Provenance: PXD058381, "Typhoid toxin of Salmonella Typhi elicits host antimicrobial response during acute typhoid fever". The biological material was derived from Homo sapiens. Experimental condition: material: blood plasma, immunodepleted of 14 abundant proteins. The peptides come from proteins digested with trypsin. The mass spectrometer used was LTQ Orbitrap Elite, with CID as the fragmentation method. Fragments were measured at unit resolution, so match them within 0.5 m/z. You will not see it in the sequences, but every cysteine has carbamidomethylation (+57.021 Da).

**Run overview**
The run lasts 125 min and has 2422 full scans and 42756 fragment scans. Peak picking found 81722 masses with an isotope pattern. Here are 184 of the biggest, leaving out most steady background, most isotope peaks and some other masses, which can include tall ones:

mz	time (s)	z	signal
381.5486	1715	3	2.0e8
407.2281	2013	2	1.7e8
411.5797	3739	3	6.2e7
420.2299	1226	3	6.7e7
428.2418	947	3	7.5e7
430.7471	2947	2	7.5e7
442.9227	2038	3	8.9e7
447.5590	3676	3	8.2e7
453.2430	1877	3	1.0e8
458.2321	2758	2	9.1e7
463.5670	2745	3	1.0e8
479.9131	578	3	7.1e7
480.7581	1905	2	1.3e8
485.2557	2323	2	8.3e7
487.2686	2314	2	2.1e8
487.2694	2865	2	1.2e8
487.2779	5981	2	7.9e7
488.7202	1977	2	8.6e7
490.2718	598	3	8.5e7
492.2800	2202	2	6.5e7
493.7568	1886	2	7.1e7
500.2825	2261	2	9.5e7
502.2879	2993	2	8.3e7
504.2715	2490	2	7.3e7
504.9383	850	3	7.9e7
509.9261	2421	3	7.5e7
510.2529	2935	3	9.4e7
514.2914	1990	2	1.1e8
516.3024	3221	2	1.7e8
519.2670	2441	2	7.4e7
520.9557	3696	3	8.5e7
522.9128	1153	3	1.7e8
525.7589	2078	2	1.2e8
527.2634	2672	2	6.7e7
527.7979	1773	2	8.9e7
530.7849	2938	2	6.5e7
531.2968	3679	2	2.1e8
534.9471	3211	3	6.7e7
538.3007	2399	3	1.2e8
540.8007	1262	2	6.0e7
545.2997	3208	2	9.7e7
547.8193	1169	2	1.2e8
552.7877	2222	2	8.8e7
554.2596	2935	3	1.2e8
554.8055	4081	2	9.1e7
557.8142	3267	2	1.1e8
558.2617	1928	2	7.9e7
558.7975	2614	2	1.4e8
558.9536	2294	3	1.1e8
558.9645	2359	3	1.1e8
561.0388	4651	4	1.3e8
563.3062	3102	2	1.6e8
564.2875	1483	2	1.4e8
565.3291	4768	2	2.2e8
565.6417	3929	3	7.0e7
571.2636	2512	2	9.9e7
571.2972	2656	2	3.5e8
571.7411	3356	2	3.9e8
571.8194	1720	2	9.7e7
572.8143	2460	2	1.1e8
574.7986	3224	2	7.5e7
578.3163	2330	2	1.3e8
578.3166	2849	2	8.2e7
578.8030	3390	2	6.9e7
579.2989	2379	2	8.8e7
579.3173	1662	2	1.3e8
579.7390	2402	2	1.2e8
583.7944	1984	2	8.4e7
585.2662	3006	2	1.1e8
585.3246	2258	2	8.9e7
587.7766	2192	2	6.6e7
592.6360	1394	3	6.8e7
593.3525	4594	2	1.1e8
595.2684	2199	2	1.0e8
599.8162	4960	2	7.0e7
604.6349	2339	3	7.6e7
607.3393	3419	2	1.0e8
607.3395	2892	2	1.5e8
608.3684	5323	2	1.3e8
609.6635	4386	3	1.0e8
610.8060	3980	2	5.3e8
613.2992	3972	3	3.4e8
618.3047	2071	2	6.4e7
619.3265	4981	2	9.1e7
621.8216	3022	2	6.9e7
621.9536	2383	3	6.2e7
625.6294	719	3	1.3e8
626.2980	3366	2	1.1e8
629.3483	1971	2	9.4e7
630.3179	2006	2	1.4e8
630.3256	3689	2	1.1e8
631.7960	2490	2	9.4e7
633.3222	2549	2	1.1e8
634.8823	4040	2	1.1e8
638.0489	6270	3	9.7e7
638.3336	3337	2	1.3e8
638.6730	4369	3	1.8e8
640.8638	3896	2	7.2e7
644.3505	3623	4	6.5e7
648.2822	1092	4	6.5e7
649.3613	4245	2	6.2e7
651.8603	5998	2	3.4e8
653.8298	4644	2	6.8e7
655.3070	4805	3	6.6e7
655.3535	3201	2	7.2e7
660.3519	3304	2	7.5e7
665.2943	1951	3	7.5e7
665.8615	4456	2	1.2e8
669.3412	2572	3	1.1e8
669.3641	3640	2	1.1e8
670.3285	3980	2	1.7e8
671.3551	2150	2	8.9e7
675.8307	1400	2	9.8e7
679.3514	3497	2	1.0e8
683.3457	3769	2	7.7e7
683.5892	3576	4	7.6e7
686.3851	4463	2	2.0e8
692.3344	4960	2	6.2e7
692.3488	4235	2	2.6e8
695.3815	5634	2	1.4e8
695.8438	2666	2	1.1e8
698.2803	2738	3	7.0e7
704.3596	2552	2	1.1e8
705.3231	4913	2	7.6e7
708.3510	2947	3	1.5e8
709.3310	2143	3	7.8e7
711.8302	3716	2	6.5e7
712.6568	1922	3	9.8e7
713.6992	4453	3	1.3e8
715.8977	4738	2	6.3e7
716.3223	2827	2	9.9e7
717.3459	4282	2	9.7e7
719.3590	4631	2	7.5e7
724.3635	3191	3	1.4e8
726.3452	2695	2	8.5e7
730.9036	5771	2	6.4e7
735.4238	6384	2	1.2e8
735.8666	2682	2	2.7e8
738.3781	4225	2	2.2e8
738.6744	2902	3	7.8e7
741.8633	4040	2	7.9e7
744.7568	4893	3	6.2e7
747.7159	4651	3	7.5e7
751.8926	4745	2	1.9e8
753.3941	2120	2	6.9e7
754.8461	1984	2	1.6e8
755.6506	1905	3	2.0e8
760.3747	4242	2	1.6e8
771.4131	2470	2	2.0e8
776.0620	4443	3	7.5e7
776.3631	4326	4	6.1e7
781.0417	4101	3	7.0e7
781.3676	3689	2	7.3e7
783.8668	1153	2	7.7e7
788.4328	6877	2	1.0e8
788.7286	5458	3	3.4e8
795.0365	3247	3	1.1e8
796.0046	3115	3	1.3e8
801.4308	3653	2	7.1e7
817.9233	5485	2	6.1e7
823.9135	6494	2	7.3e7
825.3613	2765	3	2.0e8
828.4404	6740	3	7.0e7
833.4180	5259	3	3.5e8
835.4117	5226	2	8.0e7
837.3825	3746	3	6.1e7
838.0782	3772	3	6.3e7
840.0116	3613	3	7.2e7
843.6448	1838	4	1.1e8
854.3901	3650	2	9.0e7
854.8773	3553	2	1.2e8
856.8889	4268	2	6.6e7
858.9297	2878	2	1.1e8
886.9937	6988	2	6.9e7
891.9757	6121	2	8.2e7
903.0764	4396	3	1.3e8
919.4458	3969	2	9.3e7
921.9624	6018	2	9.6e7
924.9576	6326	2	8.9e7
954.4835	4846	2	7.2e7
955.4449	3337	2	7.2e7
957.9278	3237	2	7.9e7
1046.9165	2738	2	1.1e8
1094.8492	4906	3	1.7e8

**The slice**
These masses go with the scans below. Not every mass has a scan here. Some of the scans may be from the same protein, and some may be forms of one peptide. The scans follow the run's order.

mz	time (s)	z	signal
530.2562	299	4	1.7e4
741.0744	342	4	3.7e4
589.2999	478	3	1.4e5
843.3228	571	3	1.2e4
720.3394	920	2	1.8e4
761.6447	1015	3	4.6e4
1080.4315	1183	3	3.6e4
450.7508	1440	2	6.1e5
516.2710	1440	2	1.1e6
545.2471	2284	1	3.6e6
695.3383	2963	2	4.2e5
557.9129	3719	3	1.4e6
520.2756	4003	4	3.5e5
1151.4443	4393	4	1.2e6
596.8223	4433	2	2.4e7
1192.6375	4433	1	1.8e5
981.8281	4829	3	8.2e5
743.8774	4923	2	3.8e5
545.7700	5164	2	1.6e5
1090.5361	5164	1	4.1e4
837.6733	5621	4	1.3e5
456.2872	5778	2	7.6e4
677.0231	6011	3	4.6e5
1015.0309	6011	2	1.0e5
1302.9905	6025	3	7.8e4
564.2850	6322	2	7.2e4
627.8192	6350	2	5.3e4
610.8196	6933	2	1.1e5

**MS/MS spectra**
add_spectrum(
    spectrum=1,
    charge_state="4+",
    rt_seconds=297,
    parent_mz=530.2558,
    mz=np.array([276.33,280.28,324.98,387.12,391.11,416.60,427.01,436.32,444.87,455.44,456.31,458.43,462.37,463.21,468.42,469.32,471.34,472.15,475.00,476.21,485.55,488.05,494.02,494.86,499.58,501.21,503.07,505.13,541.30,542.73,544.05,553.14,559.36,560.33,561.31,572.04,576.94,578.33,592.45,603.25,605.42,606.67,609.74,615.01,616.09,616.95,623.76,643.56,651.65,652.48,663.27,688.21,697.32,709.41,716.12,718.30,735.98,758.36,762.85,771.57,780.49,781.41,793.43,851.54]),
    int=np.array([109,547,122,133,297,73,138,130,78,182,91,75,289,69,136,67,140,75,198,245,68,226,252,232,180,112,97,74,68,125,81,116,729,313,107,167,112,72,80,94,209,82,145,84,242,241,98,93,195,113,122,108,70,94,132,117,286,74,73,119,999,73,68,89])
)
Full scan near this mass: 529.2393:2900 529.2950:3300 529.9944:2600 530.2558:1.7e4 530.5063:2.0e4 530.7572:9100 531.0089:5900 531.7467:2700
Assignments: nothing assigned
Match: none found

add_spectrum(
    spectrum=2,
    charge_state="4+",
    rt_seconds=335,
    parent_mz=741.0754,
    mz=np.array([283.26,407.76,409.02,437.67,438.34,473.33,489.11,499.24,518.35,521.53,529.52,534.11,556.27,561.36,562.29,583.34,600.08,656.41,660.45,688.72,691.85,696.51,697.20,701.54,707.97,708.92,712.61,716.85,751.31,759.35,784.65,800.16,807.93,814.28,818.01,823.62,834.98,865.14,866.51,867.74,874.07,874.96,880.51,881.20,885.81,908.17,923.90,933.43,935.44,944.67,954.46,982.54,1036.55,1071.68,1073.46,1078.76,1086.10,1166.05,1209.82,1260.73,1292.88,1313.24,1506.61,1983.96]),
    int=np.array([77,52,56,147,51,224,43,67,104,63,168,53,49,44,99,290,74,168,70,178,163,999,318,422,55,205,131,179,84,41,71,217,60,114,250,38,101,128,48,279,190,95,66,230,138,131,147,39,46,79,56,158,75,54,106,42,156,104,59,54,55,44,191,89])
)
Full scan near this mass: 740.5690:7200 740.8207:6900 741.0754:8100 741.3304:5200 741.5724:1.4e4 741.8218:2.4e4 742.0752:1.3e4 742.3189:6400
Assignments: nothing assigned
Match: unidentified

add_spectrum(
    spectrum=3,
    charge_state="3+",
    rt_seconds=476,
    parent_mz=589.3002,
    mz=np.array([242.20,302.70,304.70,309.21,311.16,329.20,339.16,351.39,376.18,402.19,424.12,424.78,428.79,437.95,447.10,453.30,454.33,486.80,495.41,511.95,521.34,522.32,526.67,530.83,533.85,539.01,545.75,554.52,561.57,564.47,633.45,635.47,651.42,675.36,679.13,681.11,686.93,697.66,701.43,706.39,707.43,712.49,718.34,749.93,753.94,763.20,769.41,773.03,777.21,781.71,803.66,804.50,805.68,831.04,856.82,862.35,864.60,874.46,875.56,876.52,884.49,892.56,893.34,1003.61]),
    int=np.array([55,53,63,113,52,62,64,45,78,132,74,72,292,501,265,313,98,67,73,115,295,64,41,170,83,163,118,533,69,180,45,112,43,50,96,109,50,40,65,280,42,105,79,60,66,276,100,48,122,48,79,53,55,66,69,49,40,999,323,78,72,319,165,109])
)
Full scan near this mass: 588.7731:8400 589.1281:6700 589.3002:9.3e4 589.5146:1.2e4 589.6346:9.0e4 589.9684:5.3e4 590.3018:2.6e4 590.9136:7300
Assignments: {"242.20": "b_2", "311.16": "a_3", "339.16": "b_3", "428.79": "y_8-H2O 2+", "437.95": "y_8 2+", "447.10": "b_9 2+", "495.41": "b_10 2+", "530.83": "b_11 2+", "554.52": "b_16 3+", "564.47": "b_5", "635.47": "b_6", "706.39": "y_6", "707.43": "y_6 M+1", "763.20": "y_15 2+", "777.21": "y_7", "831.04": "b_16 2+", "874.46": "y_8", "875.56": "y_8 M+1", "892.56": "b_9", "1003.61": "y_9"}
Match: (+27.99)-GRPPKAGAEPASEREVS (prob. 85%)
Source protein: Isoform LMW of Kininogen-1 (KNG1, P01042-2) (or a close relative)

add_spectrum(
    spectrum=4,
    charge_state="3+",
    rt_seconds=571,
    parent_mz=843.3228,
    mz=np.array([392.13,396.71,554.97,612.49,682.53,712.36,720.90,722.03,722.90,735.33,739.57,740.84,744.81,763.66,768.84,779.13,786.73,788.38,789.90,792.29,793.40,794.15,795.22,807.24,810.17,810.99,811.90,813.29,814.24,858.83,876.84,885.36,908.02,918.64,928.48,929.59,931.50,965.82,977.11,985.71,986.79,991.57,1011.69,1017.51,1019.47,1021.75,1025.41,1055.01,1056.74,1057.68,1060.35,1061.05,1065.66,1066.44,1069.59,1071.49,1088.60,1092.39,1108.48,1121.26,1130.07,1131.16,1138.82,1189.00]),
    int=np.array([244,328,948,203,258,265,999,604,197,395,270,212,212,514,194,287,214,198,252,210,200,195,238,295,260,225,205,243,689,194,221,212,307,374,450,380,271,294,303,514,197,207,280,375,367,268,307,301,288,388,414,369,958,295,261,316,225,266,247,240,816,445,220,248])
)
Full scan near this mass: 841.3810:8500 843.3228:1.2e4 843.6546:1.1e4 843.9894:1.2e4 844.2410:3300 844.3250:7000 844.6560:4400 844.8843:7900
Assignments: {"392.13": "y_3", "396.71": "y_6 2+", "554.97": "y_9 2+", "612.49": "y_10 2+", "720.90": "y_12 2+", "792.29": "y_6", "928.48": "y_16 2+", "985.71": "y_17 2+", "1011.69": "b_17 2+", "1065.66": "y_18 2+", "1088.60": "b_9", "1108.48": "y_9", "1130.07": "y_19 2+"}
Match: (+27.99)-KLECNGENDCGDNSDERDCGR (prob. 85%)
Source protein: Complement component C6 (C6, P13671)

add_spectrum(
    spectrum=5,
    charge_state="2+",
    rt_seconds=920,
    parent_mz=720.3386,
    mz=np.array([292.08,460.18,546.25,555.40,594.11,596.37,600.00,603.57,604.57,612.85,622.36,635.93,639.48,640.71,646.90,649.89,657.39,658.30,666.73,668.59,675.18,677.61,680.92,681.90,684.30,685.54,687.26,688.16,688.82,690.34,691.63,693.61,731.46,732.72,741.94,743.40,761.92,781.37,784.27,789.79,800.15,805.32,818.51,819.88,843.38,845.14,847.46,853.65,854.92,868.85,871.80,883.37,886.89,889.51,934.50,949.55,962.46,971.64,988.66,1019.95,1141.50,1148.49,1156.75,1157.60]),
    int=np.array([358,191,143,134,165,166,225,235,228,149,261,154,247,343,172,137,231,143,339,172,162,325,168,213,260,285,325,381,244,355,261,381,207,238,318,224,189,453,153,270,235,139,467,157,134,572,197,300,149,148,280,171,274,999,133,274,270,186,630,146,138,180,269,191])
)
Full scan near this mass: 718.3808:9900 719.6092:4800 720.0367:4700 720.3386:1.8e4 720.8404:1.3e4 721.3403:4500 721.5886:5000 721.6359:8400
Assignments: {"292.08": "b_2", "546.25": "y_5", "622.36": "b_5", "731.46": "y_7", "805.32": "b_7-H2O", "818.51": "y_8", "889.51": "y_9", "988.66": "y_10", "1148.49": "y_11"}
Match: YQCVASNANGVTR (prob. 99%)
Source protein: Hemicentin-2 (HMCN2, Q8NDA2)

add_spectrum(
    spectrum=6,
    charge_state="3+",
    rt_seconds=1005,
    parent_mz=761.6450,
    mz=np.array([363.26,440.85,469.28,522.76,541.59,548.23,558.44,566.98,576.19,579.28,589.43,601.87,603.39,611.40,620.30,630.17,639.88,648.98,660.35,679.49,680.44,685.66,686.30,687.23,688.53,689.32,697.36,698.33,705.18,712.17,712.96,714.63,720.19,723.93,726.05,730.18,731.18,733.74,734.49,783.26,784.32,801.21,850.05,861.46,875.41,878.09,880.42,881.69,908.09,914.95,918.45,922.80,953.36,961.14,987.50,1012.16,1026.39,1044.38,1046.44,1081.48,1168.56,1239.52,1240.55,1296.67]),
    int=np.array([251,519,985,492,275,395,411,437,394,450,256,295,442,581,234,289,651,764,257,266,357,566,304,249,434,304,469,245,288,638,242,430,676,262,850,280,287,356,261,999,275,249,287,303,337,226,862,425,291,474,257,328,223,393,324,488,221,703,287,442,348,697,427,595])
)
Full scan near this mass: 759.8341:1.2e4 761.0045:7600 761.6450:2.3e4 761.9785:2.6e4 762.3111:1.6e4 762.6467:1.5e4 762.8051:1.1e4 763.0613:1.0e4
Assignments: {"363.26": "y_3", "558.44": "y_10 2+", "601.87": "y_11 2+", "620.30": "b_5 or b_11 2+", "648.98": "b_12 2+", "697.36": "b_13 2+", "712.17": "y_13 2+", "730.18": "y_6", "731.18": "b_6-NH3", "850.05": "b_15-H2O 2+", "861.46": "b_7", "918.45": "b_8", "961.14": "b_17 2+", "987.50": "y_8", "1026.39": "y_9-H2O", "1044.38": "y_9", "1081.48": "b_9", "1168.56": "b_10", "1239.52": "b_11", "1240.55": "b_11 M+1"}
Match: KEDSCQLGYSAGPCM(+31.99)GM(+15.99)TSR (prob. 85%)
Source protein: Protein AMBP (AMBP, P02760)

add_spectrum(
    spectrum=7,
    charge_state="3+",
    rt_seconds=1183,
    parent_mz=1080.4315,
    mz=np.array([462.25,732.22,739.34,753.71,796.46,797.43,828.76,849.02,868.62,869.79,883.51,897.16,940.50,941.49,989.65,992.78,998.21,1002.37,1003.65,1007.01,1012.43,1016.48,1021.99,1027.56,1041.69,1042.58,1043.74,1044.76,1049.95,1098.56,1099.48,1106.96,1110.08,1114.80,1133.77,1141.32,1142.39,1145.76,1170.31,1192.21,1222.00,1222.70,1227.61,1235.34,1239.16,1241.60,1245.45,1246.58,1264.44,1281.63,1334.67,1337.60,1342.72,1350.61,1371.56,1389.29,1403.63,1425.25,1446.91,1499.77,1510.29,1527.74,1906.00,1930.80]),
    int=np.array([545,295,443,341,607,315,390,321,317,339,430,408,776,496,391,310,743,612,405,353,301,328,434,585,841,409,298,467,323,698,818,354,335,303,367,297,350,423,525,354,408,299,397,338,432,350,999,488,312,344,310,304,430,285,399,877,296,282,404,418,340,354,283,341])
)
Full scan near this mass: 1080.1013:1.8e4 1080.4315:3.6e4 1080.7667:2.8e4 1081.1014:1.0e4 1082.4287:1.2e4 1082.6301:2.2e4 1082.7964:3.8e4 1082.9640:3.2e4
Assignments: nothing assigned
Match: none found

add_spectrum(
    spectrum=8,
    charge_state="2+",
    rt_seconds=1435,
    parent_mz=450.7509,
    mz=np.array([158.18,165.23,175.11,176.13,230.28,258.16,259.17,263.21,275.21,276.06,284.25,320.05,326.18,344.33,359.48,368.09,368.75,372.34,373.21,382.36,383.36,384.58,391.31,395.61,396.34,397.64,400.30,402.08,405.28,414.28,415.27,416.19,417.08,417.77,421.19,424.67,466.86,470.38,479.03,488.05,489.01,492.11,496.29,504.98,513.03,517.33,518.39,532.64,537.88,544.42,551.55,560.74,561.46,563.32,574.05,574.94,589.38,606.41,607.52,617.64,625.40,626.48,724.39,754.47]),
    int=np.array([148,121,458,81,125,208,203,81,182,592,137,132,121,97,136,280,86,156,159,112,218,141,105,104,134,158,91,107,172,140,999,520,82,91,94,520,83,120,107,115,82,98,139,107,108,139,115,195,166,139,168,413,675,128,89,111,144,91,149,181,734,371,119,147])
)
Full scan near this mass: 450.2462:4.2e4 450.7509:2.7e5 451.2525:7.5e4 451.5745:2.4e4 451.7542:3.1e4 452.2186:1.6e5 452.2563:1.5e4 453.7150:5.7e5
Assignments: {"258.16": "b_2-H2O", "284.25": "y_2", "383.36": "y_3", "405.28": "b_3", "625.40": "y_5", "626.48": "y_5 M+1", "754.47": "b_6"}
Match: FQEIVHK (prob. 95%)
Source protein: Beta-Ala-His dipeptidase (CNDP1, Q96KN2)

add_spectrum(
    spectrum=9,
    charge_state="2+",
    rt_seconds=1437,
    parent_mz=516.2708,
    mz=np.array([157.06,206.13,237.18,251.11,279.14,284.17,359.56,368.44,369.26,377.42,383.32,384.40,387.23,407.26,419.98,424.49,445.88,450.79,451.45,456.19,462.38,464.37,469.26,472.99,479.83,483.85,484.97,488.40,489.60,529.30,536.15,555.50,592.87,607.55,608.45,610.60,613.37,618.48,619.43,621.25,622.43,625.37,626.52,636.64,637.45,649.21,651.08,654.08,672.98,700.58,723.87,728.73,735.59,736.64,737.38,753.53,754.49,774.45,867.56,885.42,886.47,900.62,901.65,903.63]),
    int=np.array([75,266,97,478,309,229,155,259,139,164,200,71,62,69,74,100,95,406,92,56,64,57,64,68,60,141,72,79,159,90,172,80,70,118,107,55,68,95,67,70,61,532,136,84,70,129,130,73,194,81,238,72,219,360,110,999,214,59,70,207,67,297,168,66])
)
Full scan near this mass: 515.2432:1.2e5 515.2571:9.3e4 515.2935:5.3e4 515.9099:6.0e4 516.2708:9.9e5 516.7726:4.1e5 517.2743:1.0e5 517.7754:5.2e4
Against scan 8, this peptide measures about 131.04 Da heavier. The two peak together, so the shorter may have broken off the longer in the ion source. Shared peaks include scan 8's y_2, y_3 and y_5. Moved by the same mass: that scan's b_3 to 536.15 (b_4 here), b_6 to 885.42 (b_7 here).
Assignments: {"251.11": "a_2", "279.14": "b_2", "284.17": "y_2", "377.42": "y_6 2+", "383.32": "y_3", "384.40": "y_3 M+1", "407.26": "b_3", "450.79": "y_7 2+", "536.15": "b_4", "625.37": "y_5", "626.52": "y_5 M+1", "649.21": "b_5", "753.53": "y_6", "754.49": "y_6 M+1", "867.56": "b_7-H2O", "885.42": "b_7", "886.47": "b_7 M+1", "900.62": "y_7", "901.65": "y_7 M+1"}
Match: MFQEIVHK (prob. 99%)
Source protein: Beta-Ala-His dipeptidase (CNDP1, Q96KN2)

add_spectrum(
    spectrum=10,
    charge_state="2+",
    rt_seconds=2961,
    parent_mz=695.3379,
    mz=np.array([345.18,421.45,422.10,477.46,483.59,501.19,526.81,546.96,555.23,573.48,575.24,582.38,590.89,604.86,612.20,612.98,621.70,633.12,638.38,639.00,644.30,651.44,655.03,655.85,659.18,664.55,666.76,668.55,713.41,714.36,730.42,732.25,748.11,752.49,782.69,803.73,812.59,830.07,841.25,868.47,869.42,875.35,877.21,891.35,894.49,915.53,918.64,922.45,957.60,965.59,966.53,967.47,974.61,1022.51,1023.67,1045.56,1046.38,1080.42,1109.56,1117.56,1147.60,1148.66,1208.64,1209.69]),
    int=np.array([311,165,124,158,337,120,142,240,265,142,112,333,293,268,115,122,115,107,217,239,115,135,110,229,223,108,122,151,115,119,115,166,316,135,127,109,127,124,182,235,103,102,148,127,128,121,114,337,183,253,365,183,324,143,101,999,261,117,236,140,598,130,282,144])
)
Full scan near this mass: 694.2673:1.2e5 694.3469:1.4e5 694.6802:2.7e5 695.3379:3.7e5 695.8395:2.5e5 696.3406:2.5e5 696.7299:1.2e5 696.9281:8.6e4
Assignments: {"345.18": "y_2", "638.38": "y_11 2+", "894.49": "y_7", "974.61": "b_9", "1045.56": "b_10", "1046.38": "b_10 M+1", "1147.60": "y_10", "1148.66": "y_10 M+1", "1208.64": "b_11", "1209.69": "b_11 M+1"}
Match: NKPGVYTDVAYY (prob. 99%)
Source protein: Coagulation factor XII (F12, P00748)

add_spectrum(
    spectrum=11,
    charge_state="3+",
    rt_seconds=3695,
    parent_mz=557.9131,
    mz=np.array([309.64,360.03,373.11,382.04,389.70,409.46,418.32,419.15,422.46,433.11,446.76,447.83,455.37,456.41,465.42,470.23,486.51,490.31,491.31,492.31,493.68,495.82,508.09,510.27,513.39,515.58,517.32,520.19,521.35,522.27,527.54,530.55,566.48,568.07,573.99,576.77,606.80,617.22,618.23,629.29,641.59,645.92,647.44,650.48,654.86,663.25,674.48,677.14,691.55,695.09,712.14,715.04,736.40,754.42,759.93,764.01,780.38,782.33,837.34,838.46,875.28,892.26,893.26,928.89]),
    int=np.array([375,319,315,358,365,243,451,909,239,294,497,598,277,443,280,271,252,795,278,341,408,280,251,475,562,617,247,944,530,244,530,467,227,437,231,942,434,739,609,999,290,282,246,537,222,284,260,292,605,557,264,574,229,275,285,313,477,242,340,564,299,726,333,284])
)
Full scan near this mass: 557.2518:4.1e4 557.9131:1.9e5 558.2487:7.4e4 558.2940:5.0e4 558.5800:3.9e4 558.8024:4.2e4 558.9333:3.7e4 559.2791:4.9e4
Assignments: {"373.11": "b_3", "389.70": "y_7 2+", "418.32": "y_8 2+", "419.15": "b_7 2+", "433.11": "y_4", "446.76": "y_9 2+", "447.83": "b_8 2+", "490.31": "y_5", "491.31": "y_5 M+1", "520.19": "b_4", "576.77": "y_11 2+", "617.22": "b_5", "618.23": "y_6", "650.48": "y_12 2+", "754.42": "b_14-H2O 2+", "780.38": "b_6", "837.34": "b_7", "875.28": "y_9-NH3", "892.26": "y_9", "893.26": "y_9 M+1"}
Match: CVLFPYGGCQGN(+0.98)GNK (prob. 75%); else CVLFPYGGCQGNGN(+0.98)K (prob. 25%)
Positional isomers that this scan does not fully resolve.
Source protein: Protein AMBP (AMBP, P02760)

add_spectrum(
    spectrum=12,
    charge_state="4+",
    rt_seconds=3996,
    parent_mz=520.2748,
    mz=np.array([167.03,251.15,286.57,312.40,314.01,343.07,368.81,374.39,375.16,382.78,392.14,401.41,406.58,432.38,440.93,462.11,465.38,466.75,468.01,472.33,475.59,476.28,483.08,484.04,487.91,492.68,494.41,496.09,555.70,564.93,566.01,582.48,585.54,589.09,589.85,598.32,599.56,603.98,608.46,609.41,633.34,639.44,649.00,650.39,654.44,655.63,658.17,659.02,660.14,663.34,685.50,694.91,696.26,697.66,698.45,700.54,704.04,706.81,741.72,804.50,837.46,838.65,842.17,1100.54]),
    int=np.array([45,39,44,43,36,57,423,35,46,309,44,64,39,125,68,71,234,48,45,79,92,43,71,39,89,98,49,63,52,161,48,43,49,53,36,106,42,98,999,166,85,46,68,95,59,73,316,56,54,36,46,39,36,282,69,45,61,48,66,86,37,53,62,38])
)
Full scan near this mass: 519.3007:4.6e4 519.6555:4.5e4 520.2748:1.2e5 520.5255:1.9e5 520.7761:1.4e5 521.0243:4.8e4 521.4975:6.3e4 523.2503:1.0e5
Assignments: {"251.15": "b_2", "382.78": "b_7 2+", "401.41": "y_3", "432.38": "b_8 2+", "465.38": "y_12-H2O 3+", "472.33": "y_4", "475.59": "b_9 2+", "492.68": "b_13-H2O 3+", "564.93": "y_9 2+", "585.54": "y_5", "598.32": "b_5", "608.46": "y_10 2+", "658.17": "y_11 2+", "697.66": "y_12-H2O 2+", "700.54": "y_6", "837.46": "y_7"}
Match: LHEAFS(-18.01)PVSYQHDLALLR (prob. 45%); else LHEAFSPVS(-18.01)YQHDLALLR (prob. 25%); else LHE(-18.01)AFSPVSYQHDLALLR (prob. 5%)
Positional isomers that this scan does not fully resolve.
Source protein: Coagulation factor XII (F12, P00748), if the peptide is right

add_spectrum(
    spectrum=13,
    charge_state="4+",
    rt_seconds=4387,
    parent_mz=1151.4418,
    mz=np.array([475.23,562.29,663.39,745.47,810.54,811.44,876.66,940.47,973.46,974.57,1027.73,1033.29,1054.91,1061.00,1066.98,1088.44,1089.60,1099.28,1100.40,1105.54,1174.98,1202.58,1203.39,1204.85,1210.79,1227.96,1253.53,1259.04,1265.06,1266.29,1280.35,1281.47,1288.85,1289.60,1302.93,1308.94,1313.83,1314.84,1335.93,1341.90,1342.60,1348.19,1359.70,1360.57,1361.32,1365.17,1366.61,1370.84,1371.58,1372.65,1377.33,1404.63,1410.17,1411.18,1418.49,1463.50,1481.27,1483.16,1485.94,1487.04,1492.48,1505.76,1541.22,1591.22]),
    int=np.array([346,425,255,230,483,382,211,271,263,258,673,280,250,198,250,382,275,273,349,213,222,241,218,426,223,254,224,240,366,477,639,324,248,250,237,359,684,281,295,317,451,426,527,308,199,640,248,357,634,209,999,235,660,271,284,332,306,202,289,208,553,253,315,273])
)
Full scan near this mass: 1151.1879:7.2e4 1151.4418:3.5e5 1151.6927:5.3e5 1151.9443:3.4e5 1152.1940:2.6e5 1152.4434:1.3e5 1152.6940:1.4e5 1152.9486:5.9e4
Assignments: {"475.23": "y_4", "562.29": "y_5", "663.39": "y_6", "810.54": "y_7", "973.46": "y_8", "1066.98": "b_18 2+", "1088.44": "y_9", "1089.60": "y_9 M+1", "1105.54": "b_28 3+", "1174.98": "b_20 2+", "1202.58": "y_10", "1203.39": "y_10 M+1", "1288.85": "b_22 2+", "1289.60": "y_11", "1348.19": "b_34 3+", "1404.63": "y_12", "1418.49": "b_24 2+", "1483.16": "b_25-H2O 2+", "1492.48": "b_25 2+", "1505.76": "y_13", "1591.22": "b_27-H2O 2+"}
Match: Q(+0.98)SGSECICMSPEEDCSHHSEDLCVFDTDSNDYFTSPACK (prob. 50%); else QSGSECICMSPEEDCSHHSEDLCVFDTDSNDYFTSPACK at M+1 (prob. 25%)
A deamidated peptide is hard to tell from a heavier isotope of the unmodified one.
Source protein: Complement component C6 (C6, P13671), if the peptide is right

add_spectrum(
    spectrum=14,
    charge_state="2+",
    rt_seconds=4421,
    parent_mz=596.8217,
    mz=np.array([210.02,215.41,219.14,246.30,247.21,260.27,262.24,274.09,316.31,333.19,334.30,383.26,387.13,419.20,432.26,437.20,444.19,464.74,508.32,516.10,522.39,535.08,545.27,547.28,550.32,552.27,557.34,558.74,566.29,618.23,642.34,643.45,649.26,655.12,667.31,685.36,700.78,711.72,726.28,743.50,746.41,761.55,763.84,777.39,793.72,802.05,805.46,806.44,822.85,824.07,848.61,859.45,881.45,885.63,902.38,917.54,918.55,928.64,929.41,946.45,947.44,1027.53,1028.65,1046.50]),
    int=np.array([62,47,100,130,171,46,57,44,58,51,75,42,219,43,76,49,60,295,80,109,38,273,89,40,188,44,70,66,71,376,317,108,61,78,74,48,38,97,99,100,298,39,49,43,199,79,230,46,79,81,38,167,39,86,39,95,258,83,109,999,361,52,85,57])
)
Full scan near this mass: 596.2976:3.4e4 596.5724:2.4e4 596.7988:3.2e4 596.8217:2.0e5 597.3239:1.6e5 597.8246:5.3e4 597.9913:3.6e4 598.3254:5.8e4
Assignments: {"219.14": "a_2", "246.30": "y_2", "247.21": "b_2", "334.30": "b_3", "419.20": "a_4", "432.26": "y_4", "464.74": "y_8-H2O 2+", "557.34": "b_5-H2O", "618.23": "y_5", "746.41": "y_6", "859.45": "y_7", "929.41": "b_8-H2O or y_8-NH3", "946.45": "y_8", "1046.50": "b_9"}
Match: VFSLQWGEVK (prob. 99%)
Source protein: Complement factor I (CFI, P05156)

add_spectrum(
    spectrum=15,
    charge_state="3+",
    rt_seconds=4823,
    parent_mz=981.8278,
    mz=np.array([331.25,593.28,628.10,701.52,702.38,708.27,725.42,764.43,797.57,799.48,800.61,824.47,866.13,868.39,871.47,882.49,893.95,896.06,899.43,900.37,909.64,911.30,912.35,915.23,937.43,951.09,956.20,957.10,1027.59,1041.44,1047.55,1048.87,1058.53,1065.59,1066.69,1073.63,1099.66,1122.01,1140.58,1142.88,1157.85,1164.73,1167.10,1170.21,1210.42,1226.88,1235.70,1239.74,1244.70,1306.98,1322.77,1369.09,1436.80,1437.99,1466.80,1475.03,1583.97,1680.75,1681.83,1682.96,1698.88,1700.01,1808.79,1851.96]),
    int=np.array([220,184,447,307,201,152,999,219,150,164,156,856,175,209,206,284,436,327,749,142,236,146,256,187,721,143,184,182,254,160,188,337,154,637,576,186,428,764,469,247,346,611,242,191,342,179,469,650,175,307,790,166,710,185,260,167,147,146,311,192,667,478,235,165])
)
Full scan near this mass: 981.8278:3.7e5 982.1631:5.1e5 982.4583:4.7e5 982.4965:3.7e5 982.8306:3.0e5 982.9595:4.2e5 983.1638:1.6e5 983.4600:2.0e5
Assignments: {"331.25": "y_3", "701.52": "y_6", "708.27": "b_13 2+", "882.49": "y_24 3+", "893.95": "y_16 2+", "899.43": "b_17 2+", "1047.55": "y_9", "1058.53": "b_20 2+", "1122.01": "b_21 2+", "1140.58": "b_11-H2O", "1244.70": "y_23 2+", "1306.98": "b_24 2+", "1322.77": "y_24 2+"}
Match: SVLRPSQFGGQ(+0.98)PCTAPLVAFQPCIPSK (prob. 25%); else SVLRPSQ(+0.98)FGGQPCTAPLVAFQPCIPSK (prob. 20%); else SVLRPSQFGGQPCTAPLVAFQ(+0.98)PCIPSK (prob. 10%)
Positional isomers that this scan does not fully resolve.
Source protein: Complement component C6 (C6, P13671), if the peptide is right

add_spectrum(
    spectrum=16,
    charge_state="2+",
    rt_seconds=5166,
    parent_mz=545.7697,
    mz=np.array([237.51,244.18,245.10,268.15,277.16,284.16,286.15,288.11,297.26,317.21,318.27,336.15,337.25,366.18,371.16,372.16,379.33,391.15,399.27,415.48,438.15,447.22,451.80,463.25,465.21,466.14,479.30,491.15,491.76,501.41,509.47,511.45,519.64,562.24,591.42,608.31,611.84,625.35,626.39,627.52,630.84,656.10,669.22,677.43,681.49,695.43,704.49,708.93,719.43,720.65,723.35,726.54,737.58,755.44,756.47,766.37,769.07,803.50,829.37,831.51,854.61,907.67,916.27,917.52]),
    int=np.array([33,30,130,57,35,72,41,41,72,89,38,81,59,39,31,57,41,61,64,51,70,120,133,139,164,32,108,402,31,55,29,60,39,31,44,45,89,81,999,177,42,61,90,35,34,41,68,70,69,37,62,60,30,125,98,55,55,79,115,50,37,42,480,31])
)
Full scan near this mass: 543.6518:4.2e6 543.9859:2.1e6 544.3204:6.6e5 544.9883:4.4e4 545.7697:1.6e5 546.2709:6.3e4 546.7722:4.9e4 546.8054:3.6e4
Assignments: {"336.15": "b_2", "447.22": "b_3-H2O", "451.80": "y_7 2+", "465.21": "b_3", "466.14": "b_3 M+1", "562.24": "b_4", "626.39": "y_5", "627.52": "y_5 M+1", "755.44": "y_6", "803.50": "b_6", "916.27": "b_7"}
Match: (+27.99)-CFEPQLLR (prob. 90%)
Source protein: Coagulation factor XII (F12, P00748)

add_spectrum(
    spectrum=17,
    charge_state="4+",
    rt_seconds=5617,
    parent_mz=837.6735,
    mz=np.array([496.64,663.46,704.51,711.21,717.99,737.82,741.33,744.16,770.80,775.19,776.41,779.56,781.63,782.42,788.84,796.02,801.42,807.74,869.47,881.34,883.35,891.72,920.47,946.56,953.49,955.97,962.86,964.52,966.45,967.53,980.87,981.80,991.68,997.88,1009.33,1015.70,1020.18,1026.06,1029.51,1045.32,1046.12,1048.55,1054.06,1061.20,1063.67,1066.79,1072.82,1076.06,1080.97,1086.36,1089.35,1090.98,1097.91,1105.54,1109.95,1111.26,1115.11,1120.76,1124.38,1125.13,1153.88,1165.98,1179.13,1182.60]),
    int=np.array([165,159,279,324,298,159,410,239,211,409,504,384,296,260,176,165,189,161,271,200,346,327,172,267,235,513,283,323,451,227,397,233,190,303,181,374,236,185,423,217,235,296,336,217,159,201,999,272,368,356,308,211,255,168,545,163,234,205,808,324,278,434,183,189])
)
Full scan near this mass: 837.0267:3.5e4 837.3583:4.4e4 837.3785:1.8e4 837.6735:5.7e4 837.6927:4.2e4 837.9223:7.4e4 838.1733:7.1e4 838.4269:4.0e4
Assignments: nothing assigned
Match: unknown

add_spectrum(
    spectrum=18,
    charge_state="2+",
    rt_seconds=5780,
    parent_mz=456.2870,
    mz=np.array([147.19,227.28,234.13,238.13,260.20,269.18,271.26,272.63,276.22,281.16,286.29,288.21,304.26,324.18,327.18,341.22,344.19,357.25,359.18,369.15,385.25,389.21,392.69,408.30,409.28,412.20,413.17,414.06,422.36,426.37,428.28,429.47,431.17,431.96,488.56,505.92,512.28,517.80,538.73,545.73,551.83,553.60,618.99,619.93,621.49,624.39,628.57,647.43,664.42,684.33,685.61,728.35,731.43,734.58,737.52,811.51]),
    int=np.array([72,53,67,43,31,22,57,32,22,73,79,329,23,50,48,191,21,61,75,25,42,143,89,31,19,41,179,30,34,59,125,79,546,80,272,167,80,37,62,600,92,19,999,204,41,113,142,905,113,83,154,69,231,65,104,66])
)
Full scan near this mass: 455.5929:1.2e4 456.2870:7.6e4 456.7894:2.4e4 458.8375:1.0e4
Assignments: {"227.28": "b_2", "271.26": "y_2-NH3", "286.29": "y_5 2+", "288.21": "y_2", "341.22": "b_4", "359.18": "y_3", "624.39": "b_7", "628.57": "y_6", "685.61": "y_7", "737.52": "b_8"}
Match: (+27.99)-VVGGLVALR (prob. 40%)
Source protein: Coagulation factor XII (F12, P00748), if the peptide is right

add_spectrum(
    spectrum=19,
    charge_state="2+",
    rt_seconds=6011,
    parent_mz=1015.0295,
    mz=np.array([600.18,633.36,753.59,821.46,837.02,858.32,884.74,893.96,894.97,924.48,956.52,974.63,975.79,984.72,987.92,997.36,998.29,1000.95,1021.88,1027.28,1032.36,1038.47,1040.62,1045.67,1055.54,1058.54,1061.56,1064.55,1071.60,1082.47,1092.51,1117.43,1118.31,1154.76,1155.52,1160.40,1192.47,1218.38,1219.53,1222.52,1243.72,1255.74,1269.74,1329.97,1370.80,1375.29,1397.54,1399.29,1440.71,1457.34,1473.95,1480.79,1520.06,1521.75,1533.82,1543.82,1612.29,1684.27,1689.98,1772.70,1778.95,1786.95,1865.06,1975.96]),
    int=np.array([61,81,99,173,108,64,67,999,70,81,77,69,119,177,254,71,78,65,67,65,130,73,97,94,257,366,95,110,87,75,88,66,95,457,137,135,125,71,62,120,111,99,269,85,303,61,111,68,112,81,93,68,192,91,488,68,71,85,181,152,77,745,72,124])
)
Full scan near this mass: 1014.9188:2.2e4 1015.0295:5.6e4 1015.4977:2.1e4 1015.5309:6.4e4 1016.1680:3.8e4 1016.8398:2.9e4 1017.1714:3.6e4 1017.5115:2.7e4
Relative to scan 10, the neutral mass is about 639.38 Da heavier. Recurring here: scan 10's b_9 and b_10. Moved by the same mass: scan 10's y_2 to 984.72 (y_7 here), y_7 to 1533.82 (y_12 here), y_10 to 1786.95 (y_15 here).
Assignments: {"821.46": "y_6", "893.96": "y_15 2+", "956.52": "b_9-H2O", "974.63": "b_9", "984.72": "y_7", "1045.67": "b_10", "1055.54": "y_8", "1154.76": "y_9", "1269.74": "y_10", "1370.80": "y_11", "1533.82": "y_12", "1689.98": "y_14", "1786.95": "y_15"}
Match: NKPGVYTDVAYYLAWIR (prob. 99%)
Source protein: Coagulation factor XII (F12, P00748)

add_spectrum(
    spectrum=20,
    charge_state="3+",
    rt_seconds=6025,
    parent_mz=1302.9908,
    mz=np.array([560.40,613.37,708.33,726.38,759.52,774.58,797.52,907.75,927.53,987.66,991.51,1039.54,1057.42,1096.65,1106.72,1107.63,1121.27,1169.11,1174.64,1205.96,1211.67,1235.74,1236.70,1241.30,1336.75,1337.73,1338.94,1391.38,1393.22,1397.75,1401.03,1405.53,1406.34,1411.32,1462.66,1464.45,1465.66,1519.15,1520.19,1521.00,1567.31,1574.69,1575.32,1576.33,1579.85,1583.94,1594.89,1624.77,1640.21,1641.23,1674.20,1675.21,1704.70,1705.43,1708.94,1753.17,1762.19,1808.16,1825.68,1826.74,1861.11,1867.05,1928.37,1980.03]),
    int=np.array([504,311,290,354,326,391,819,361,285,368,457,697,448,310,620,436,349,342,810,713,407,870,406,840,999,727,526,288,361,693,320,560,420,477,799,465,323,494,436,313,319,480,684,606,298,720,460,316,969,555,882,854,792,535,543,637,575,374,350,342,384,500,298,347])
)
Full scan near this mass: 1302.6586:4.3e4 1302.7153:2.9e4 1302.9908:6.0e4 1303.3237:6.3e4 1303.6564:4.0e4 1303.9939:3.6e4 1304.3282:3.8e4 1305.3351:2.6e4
Assignments: {"560.40": "y_5", "774.58": "y_7", "797.52": "y_14 2+", "907.75": "b_17 2+", "1096.65": "b_11", "1106.72": "y_10", "1107.63": "y_10 M+1", "1174.64": "y_32 3+", "1235.74": "y_11", "1236.70": "y_11 M+1", "1241.30": "y_34 3+", "1336.75": "y_12", "1401.03": "b_26 2+", "1462.66": "y_26 2+", "1640.21": "y_29 2+", "1674.20": "b_31 2+", "1708.94": "y_15", "1825.68": "y_33 2+", "1861.11": "y_34 2+", "1980.03": "y_18"}
Match: NAAENGAIQNLIKEEAFLGITDEKTEGQFVDLTGNR at M+1 (prob. 50%); else NAAENGAIQNLIKEEAFLGITDEKTEGQ(+0.98)FVDLTGNR (prob. 20%)
A deamidated peptide is hard to tell from a heavier isotope of the unmodified one.
Source protein: Mannose-binding protein C (MBL2, P11226), if the peptide is right

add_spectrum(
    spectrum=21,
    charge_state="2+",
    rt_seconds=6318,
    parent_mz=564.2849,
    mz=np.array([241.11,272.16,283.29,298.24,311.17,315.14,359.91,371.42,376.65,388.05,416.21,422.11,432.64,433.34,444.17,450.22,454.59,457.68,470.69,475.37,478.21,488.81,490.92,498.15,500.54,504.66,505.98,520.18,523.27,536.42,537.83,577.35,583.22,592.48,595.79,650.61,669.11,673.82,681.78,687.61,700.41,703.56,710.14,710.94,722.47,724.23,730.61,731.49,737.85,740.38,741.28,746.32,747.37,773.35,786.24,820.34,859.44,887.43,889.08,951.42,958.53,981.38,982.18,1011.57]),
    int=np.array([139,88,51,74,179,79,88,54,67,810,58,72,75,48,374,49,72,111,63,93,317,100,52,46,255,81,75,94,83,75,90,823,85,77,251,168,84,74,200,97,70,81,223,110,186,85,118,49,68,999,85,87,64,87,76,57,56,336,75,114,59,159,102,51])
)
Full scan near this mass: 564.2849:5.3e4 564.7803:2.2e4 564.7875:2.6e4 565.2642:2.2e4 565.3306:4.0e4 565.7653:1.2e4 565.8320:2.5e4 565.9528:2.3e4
Assignments: {"241.11": "b_2", "388.05": "b_3", "444.17": "y_7 2+", "478.21": "y_4", "577.35": "y_5", "740.38": "y_6", "741.28": "y_6 M+1", "887.43": "y_7", "981.38": "b_8", "982.18": "b_8 M+1"}
Match: (+27.99)-VLFYVDSEK (prob. 90%)
Source protein: Complement component C7 (C7, P10643)

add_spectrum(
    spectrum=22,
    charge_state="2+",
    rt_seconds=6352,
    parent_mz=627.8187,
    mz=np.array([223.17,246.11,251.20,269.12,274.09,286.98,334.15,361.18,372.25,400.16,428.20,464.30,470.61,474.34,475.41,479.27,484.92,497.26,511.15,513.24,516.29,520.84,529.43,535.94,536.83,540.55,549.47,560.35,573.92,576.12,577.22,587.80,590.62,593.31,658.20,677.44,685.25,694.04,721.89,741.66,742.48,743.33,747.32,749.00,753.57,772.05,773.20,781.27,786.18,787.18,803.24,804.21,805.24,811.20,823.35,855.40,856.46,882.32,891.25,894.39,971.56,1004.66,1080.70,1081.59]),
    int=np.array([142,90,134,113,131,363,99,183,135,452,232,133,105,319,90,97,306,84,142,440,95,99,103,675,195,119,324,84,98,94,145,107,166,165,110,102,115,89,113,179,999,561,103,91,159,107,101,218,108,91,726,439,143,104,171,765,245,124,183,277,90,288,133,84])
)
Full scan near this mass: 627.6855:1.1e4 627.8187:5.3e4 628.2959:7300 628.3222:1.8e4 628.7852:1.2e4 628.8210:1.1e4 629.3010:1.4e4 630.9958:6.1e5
Assignments: {"269.12": "b_2-H2O", "286.98": "b_2", "361.18": "y_2", "372.25": "a_3", "400.16": "b_3", "428.20": "y_6 2+", "474.34": "y_3", "475.41": "y_3 M+1", "484.92": "y_7 2+", "513.24": "b_4", "549.47": "y_8 2+", "742.48": "y_5", "743.33": "y_5 M+1", "781.27": "b_6", "855.40": "y_6", "856.46": "y_6 M+1", "894.39": "b_7"}
Match: (+27.99)-EEILMHLWR (prob. 90%)
Source protein: Beta-Ala-His dipeptidase (CNDP1, Q96KN2)

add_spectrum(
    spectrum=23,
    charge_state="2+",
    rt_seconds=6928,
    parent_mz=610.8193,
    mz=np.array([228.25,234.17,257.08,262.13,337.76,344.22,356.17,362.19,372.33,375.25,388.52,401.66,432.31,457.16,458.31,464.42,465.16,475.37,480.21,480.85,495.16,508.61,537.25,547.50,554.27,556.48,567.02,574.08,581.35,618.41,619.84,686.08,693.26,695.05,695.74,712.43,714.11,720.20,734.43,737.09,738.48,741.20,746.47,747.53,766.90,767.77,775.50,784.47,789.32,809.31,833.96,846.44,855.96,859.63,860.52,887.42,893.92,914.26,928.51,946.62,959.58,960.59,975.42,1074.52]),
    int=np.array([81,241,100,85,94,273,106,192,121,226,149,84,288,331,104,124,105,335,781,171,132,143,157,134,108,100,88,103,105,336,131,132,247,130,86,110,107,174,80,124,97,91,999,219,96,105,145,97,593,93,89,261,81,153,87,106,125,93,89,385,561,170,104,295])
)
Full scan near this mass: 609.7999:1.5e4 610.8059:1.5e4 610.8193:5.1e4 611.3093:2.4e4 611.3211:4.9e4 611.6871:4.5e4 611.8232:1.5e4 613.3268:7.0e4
Against scan 14, this peptide measures about 28.00 Da heavier. Shared peaks include that scan's y_4, y_5, y_6, y_7 and y_8. Shifted by that mass: scan 14's b_3 to 362.19, b_9 to 1074.52.
Assignments: {"228.25": "y_2-H2O", "344.22": "b_3-H2O", "362.19": "b_3", "375.25": "y_3", "432.31": "y_4", "475.37": "b_4", "547.50": "y_9 2+", "618.41": "y_5", "746.47": "y_6", "747.53": "y_6 M+1", "789.32": "b_6", "846.44": "b_7", "859.63": "y_7", "860.52": "y_7 M+1", "928.51": "y_8-H2O", "946.62": "y_8", "975.42": "b_8", "1074.52": "b_9"}
Match: (+27.99)-VFSLQWGEVK (prob. 90%)
Source protein: Complement factor I (CFI, P05156)

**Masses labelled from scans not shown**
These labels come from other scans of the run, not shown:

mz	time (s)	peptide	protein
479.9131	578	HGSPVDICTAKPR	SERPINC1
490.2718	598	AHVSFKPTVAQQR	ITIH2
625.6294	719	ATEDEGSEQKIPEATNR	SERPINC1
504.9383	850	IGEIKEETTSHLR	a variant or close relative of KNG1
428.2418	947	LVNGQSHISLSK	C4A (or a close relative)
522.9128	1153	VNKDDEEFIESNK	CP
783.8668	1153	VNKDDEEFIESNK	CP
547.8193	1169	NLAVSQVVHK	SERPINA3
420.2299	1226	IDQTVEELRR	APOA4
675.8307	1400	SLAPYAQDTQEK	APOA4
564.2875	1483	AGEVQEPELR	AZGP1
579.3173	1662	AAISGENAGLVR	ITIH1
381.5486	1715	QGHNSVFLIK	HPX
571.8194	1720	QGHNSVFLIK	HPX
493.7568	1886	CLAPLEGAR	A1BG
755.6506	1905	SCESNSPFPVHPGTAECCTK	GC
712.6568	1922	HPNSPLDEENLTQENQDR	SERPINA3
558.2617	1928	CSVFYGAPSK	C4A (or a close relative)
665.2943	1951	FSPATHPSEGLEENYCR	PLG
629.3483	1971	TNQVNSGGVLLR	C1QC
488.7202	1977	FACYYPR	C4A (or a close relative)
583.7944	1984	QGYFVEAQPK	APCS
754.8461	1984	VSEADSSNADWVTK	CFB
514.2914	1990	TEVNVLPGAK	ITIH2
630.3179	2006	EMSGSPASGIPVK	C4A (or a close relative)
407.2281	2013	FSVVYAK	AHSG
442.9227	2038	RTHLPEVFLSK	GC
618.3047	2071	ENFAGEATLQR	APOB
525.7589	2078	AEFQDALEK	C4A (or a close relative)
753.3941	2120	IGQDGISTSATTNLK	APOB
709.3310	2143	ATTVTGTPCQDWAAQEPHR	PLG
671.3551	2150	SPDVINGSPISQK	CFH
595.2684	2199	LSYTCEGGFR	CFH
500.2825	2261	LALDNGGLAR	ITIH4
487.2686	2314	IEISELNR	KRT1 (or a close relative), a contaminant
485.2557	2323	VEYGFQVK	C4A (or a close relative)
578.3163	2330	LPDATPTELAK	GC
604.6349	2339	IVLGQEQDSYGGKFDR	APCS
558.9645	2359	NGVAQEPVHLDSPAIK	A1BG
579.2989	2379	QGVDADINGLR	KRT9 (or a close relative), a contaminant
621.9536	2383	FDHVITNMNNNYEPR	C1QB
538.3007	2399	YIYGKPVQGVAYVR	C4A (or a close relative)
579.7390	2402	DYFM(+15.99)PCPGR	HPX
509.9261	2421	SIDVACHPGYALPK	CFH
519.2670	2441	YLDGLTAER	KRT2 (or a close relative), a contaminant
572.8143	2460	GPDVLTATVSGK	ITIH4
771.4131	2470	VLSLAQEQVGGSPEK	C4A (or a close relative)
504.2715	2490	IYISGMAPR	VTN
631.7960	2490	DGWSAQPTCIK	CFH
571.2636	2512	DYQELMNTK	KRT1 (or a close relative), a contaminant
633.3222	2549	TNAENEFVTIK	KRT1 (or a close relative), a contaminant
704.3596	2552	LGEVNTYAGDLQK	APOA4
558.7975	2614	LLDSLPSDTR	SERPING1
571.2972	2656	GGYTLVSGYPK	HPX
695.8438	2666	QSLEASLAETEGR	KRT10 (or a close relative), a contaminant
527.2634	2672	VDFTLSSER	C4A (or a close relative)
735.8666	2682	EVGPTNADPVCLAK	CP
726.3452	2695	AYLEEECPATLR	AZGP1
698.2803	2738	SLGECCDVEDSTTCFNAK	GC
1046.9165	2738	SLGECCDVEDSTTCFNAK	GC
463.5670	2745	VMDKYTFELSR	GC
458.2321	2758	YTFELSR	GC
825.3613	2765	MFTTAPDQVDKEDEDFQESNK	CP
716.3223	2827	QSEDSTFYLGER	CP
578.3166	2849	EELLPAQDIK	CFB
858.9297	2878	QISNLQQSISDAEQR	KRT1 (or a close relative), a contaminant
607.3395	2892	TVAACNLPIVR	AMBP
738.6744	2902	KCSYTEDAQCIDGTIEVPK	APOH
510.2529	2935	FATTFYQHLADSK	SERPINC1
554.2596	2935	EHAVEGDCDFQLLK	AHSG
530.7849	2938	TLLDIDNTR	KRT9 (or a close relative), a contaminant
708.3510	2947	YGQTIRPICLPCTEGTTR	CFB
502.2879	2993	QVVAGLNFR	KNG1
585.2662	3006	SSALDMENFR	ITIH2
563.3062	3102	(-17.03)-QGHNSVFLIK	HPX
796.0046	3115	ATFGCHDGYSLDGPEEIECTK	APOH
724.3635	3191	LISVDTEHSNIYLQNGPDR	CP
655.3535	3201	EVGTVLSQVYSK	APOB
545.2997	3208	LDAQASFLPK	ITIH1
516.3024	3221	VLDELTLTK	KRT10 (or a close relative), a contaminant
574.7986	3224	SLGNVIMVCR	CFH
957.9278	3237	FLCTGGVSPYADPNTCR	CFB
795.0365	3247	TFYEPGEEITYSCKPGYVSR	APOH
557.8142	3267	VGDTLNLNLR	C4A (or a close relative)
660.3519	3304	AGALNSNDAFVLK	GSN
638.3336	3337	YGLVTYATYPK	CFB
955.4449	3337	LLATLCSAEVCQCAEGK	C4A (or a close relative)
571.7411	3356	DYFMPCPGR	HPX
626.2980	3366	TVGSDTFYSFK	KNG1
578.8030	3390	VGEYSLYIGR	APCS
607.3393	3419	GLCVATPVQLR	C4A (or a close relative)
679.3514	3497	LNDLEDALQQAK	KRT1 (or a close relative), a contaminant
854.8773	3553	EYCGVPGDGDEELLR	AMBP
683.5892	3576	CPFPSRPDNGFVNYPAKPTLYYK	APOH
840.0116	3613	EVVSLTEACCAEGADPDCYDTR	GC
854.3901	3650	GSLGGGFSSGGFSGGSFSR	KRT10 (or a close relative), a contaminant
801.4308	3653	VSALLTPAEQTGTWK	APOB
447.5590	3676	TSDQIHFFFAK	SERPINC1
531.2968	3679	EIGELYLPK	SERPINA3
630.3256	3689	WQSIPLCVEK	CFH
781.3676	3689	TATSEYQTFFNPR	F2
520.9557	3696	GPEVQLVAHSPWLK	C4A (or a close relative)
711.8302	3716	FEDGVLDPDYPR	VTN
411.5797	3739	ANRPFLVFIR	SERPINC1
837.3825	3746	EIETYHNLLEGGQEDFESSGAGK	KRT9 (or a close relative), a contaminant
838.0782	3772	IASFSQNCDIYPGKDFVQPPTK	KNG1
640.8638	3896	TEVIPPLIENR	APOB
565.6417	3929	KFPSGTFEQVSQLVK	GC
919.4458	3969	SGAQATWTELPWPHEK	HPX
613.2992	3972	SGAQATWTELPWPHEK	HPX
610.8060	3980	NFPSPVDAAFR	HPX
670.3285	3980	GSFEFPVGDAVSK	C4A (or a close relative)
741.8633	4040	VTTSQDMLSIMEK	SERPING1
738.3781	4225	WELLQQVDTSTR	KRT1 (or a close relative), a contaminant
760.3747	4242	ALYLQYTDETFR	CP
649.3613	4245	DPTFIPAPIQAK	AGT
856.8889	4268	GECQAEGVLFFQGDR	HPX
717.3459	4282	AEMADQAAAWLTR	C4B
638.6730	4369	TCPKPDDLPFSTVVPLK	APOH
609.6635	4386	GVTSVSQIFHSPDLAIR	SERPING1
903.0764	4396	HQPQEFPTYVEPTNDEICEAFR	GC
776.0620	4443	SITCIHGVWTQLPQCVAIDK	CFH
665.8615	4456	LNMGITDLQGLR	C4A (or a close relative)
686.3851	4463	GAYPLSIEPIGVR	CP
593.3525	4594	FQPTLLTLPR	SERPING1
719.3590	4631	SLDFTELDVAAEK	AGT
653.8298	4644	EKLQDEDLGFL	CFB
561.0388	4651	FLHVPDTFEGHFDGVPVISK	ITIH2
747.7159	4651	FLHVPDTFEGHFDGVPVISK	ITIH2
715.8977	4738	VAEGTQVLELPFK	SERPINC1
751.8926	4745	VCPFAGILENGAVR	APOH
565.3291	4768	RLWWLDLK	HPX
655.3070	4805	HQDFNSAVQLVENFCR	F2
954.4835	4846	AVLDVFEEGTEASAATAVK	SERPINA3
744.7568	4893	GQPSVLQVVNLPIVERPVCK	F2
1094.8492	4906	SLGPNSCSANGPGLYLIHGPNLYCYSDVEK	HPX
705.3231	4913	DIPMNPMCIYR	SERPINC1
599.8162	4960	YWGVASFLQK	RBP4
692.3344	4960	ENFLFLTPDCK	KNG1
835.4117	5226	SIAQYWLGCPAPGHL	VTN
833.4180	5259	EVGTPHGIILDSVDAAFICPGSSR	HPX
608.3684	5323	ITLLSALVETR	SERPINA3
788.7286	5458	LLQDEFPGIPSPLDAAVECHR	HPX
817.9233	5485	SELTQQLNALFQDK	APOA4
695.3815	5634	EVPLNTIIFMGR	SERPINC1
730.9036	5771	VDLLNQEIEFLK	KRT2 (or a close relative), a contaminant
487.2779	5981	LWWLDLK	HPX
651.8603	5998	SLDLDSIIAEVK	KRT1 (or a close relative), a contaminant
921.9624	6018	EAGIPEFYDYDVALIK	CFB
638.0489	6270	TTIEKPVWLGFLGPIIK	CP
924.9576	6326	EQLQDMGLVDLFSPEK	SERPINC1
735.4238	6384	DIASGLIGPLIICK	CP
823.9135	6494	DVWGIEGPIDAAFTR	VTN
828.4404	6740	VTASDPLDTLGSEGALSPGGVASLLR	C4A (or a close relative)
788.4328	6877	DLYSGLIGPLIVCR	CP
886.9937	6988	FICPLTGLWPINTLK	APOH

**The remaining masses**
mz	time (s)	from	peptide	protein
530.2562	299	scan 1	unassigned	-
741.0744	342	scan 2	unassigned	-
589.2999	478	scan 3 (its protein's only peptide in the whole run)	(+27.99)-GRPPKAGAEPASEREVS	KNG1 (or a close relative) (rests on one peptide)
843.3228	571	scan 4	(+27.99)-KLECNGENDCGDNSDERDCGR	C6
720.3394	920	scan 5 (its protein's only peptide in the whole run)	YQCVASNANGVTR	HMCN2 (rests on one peptide)
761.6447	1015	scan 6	KEDSCQLGYSAGPCM(+31.99)GM(+15.99)TSR	AMBP
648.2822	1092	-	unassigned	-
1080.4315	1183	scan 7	unassigned	-
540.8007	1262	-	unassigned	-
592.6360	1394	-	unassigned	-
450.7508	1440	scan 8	FQEIVHK	CNDP1
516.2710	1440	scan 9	MFQEIVHK	CNDP1
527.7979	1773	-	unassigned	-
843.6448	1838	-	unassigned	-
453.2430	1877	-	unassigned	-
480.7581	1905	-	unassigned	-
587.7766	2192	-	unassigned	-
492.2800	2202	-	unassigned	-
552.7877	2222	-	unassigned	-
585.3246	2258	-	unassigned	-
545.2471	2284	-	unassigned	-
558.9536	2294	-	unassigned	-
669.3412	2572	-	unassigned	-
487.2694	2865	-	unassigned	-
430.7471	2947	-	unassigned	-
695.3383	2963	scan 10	NKPGVYTDVAYY	F12
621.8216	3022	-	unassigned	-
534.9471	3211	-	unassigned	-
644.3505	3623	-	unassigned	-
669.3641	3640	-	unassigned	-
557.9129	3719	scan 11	CVLFPYGGCQGN(+0.98)GNK (site uncertain)	AMBP
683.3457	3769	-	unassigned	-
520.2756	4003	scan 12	LHEAFS(-18.01)PVSYQHDLALLR (only a guess)	F12, if the peptide is right
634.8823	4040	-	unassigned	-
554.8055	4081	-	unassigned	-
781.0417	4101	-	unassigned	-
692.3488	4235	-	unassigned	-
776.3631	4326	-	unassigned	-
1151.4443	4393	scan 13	Q(+0.98)SGSECICMSPEEDCSHHSEDLCVFDTDSNDYFTSPACK (only a guess)	C6, if the peptide is right
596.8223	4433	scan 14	VFSLQWGEVK	CFI
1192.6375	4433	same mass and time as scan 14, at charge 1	VFSLQWGEVK	CFI
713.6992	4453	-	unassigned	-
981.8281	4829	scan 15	SVLRPSQFGGQ(+0.98)PCTAPLVAFQPCIPSK (only a guess)	C6, if the peptide is right
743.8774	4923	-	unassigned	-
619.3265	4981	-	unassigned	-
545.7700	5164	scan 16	(+27.99)-CFEPQLLR	F12
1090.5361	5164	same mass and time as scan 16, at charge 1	(+27.99)-CFEPQLLR	F12
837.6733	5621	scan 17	unassigned	-
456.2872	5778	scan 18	(+27.99)-VVGGLVALR (only a guess)	F12, if the peptide is right
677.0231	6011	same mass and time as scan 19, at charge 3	NKPGVYTDVAYYLAWIR	F12
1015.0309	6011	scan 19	NKPGVYTDVAYYLAWIR	F12
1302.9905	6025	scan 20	NAAENGAIQNLIKEEAFLGITDEKTEGQFVDLTGNR at M+1 (only a guess)	MBL2, if the peptide is right
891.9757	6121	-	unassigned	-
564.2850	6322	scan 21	(+27.99)-VLFYVDSEK	C7
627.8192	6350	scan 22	(+27.99)-EEILMHLWR	CNDP1
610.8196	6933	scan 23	(+27.99)-VFSLQWGEVK	CFI

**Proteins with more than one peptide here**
- Scans 6 and 11: 2 peptides of Protein AMBP (AMBP, P02760). These scans cover residues 227-246 and 312-326 of its 352 residues.
- Scans 8, 9 and 22: 3 peptides of Beta-Ala-His dipeptidase (CNDP1, Q96KN2). These scans cover residues 335-343 and 456-463 of its 507 residues.
- Scans 10, 16 and 19: 3 peptides of Coagulation factor XII (F12, P00748). These scans cover residues 135-142 and 594-610 of its 615 residues. Scans 12 and 18 may belong here too.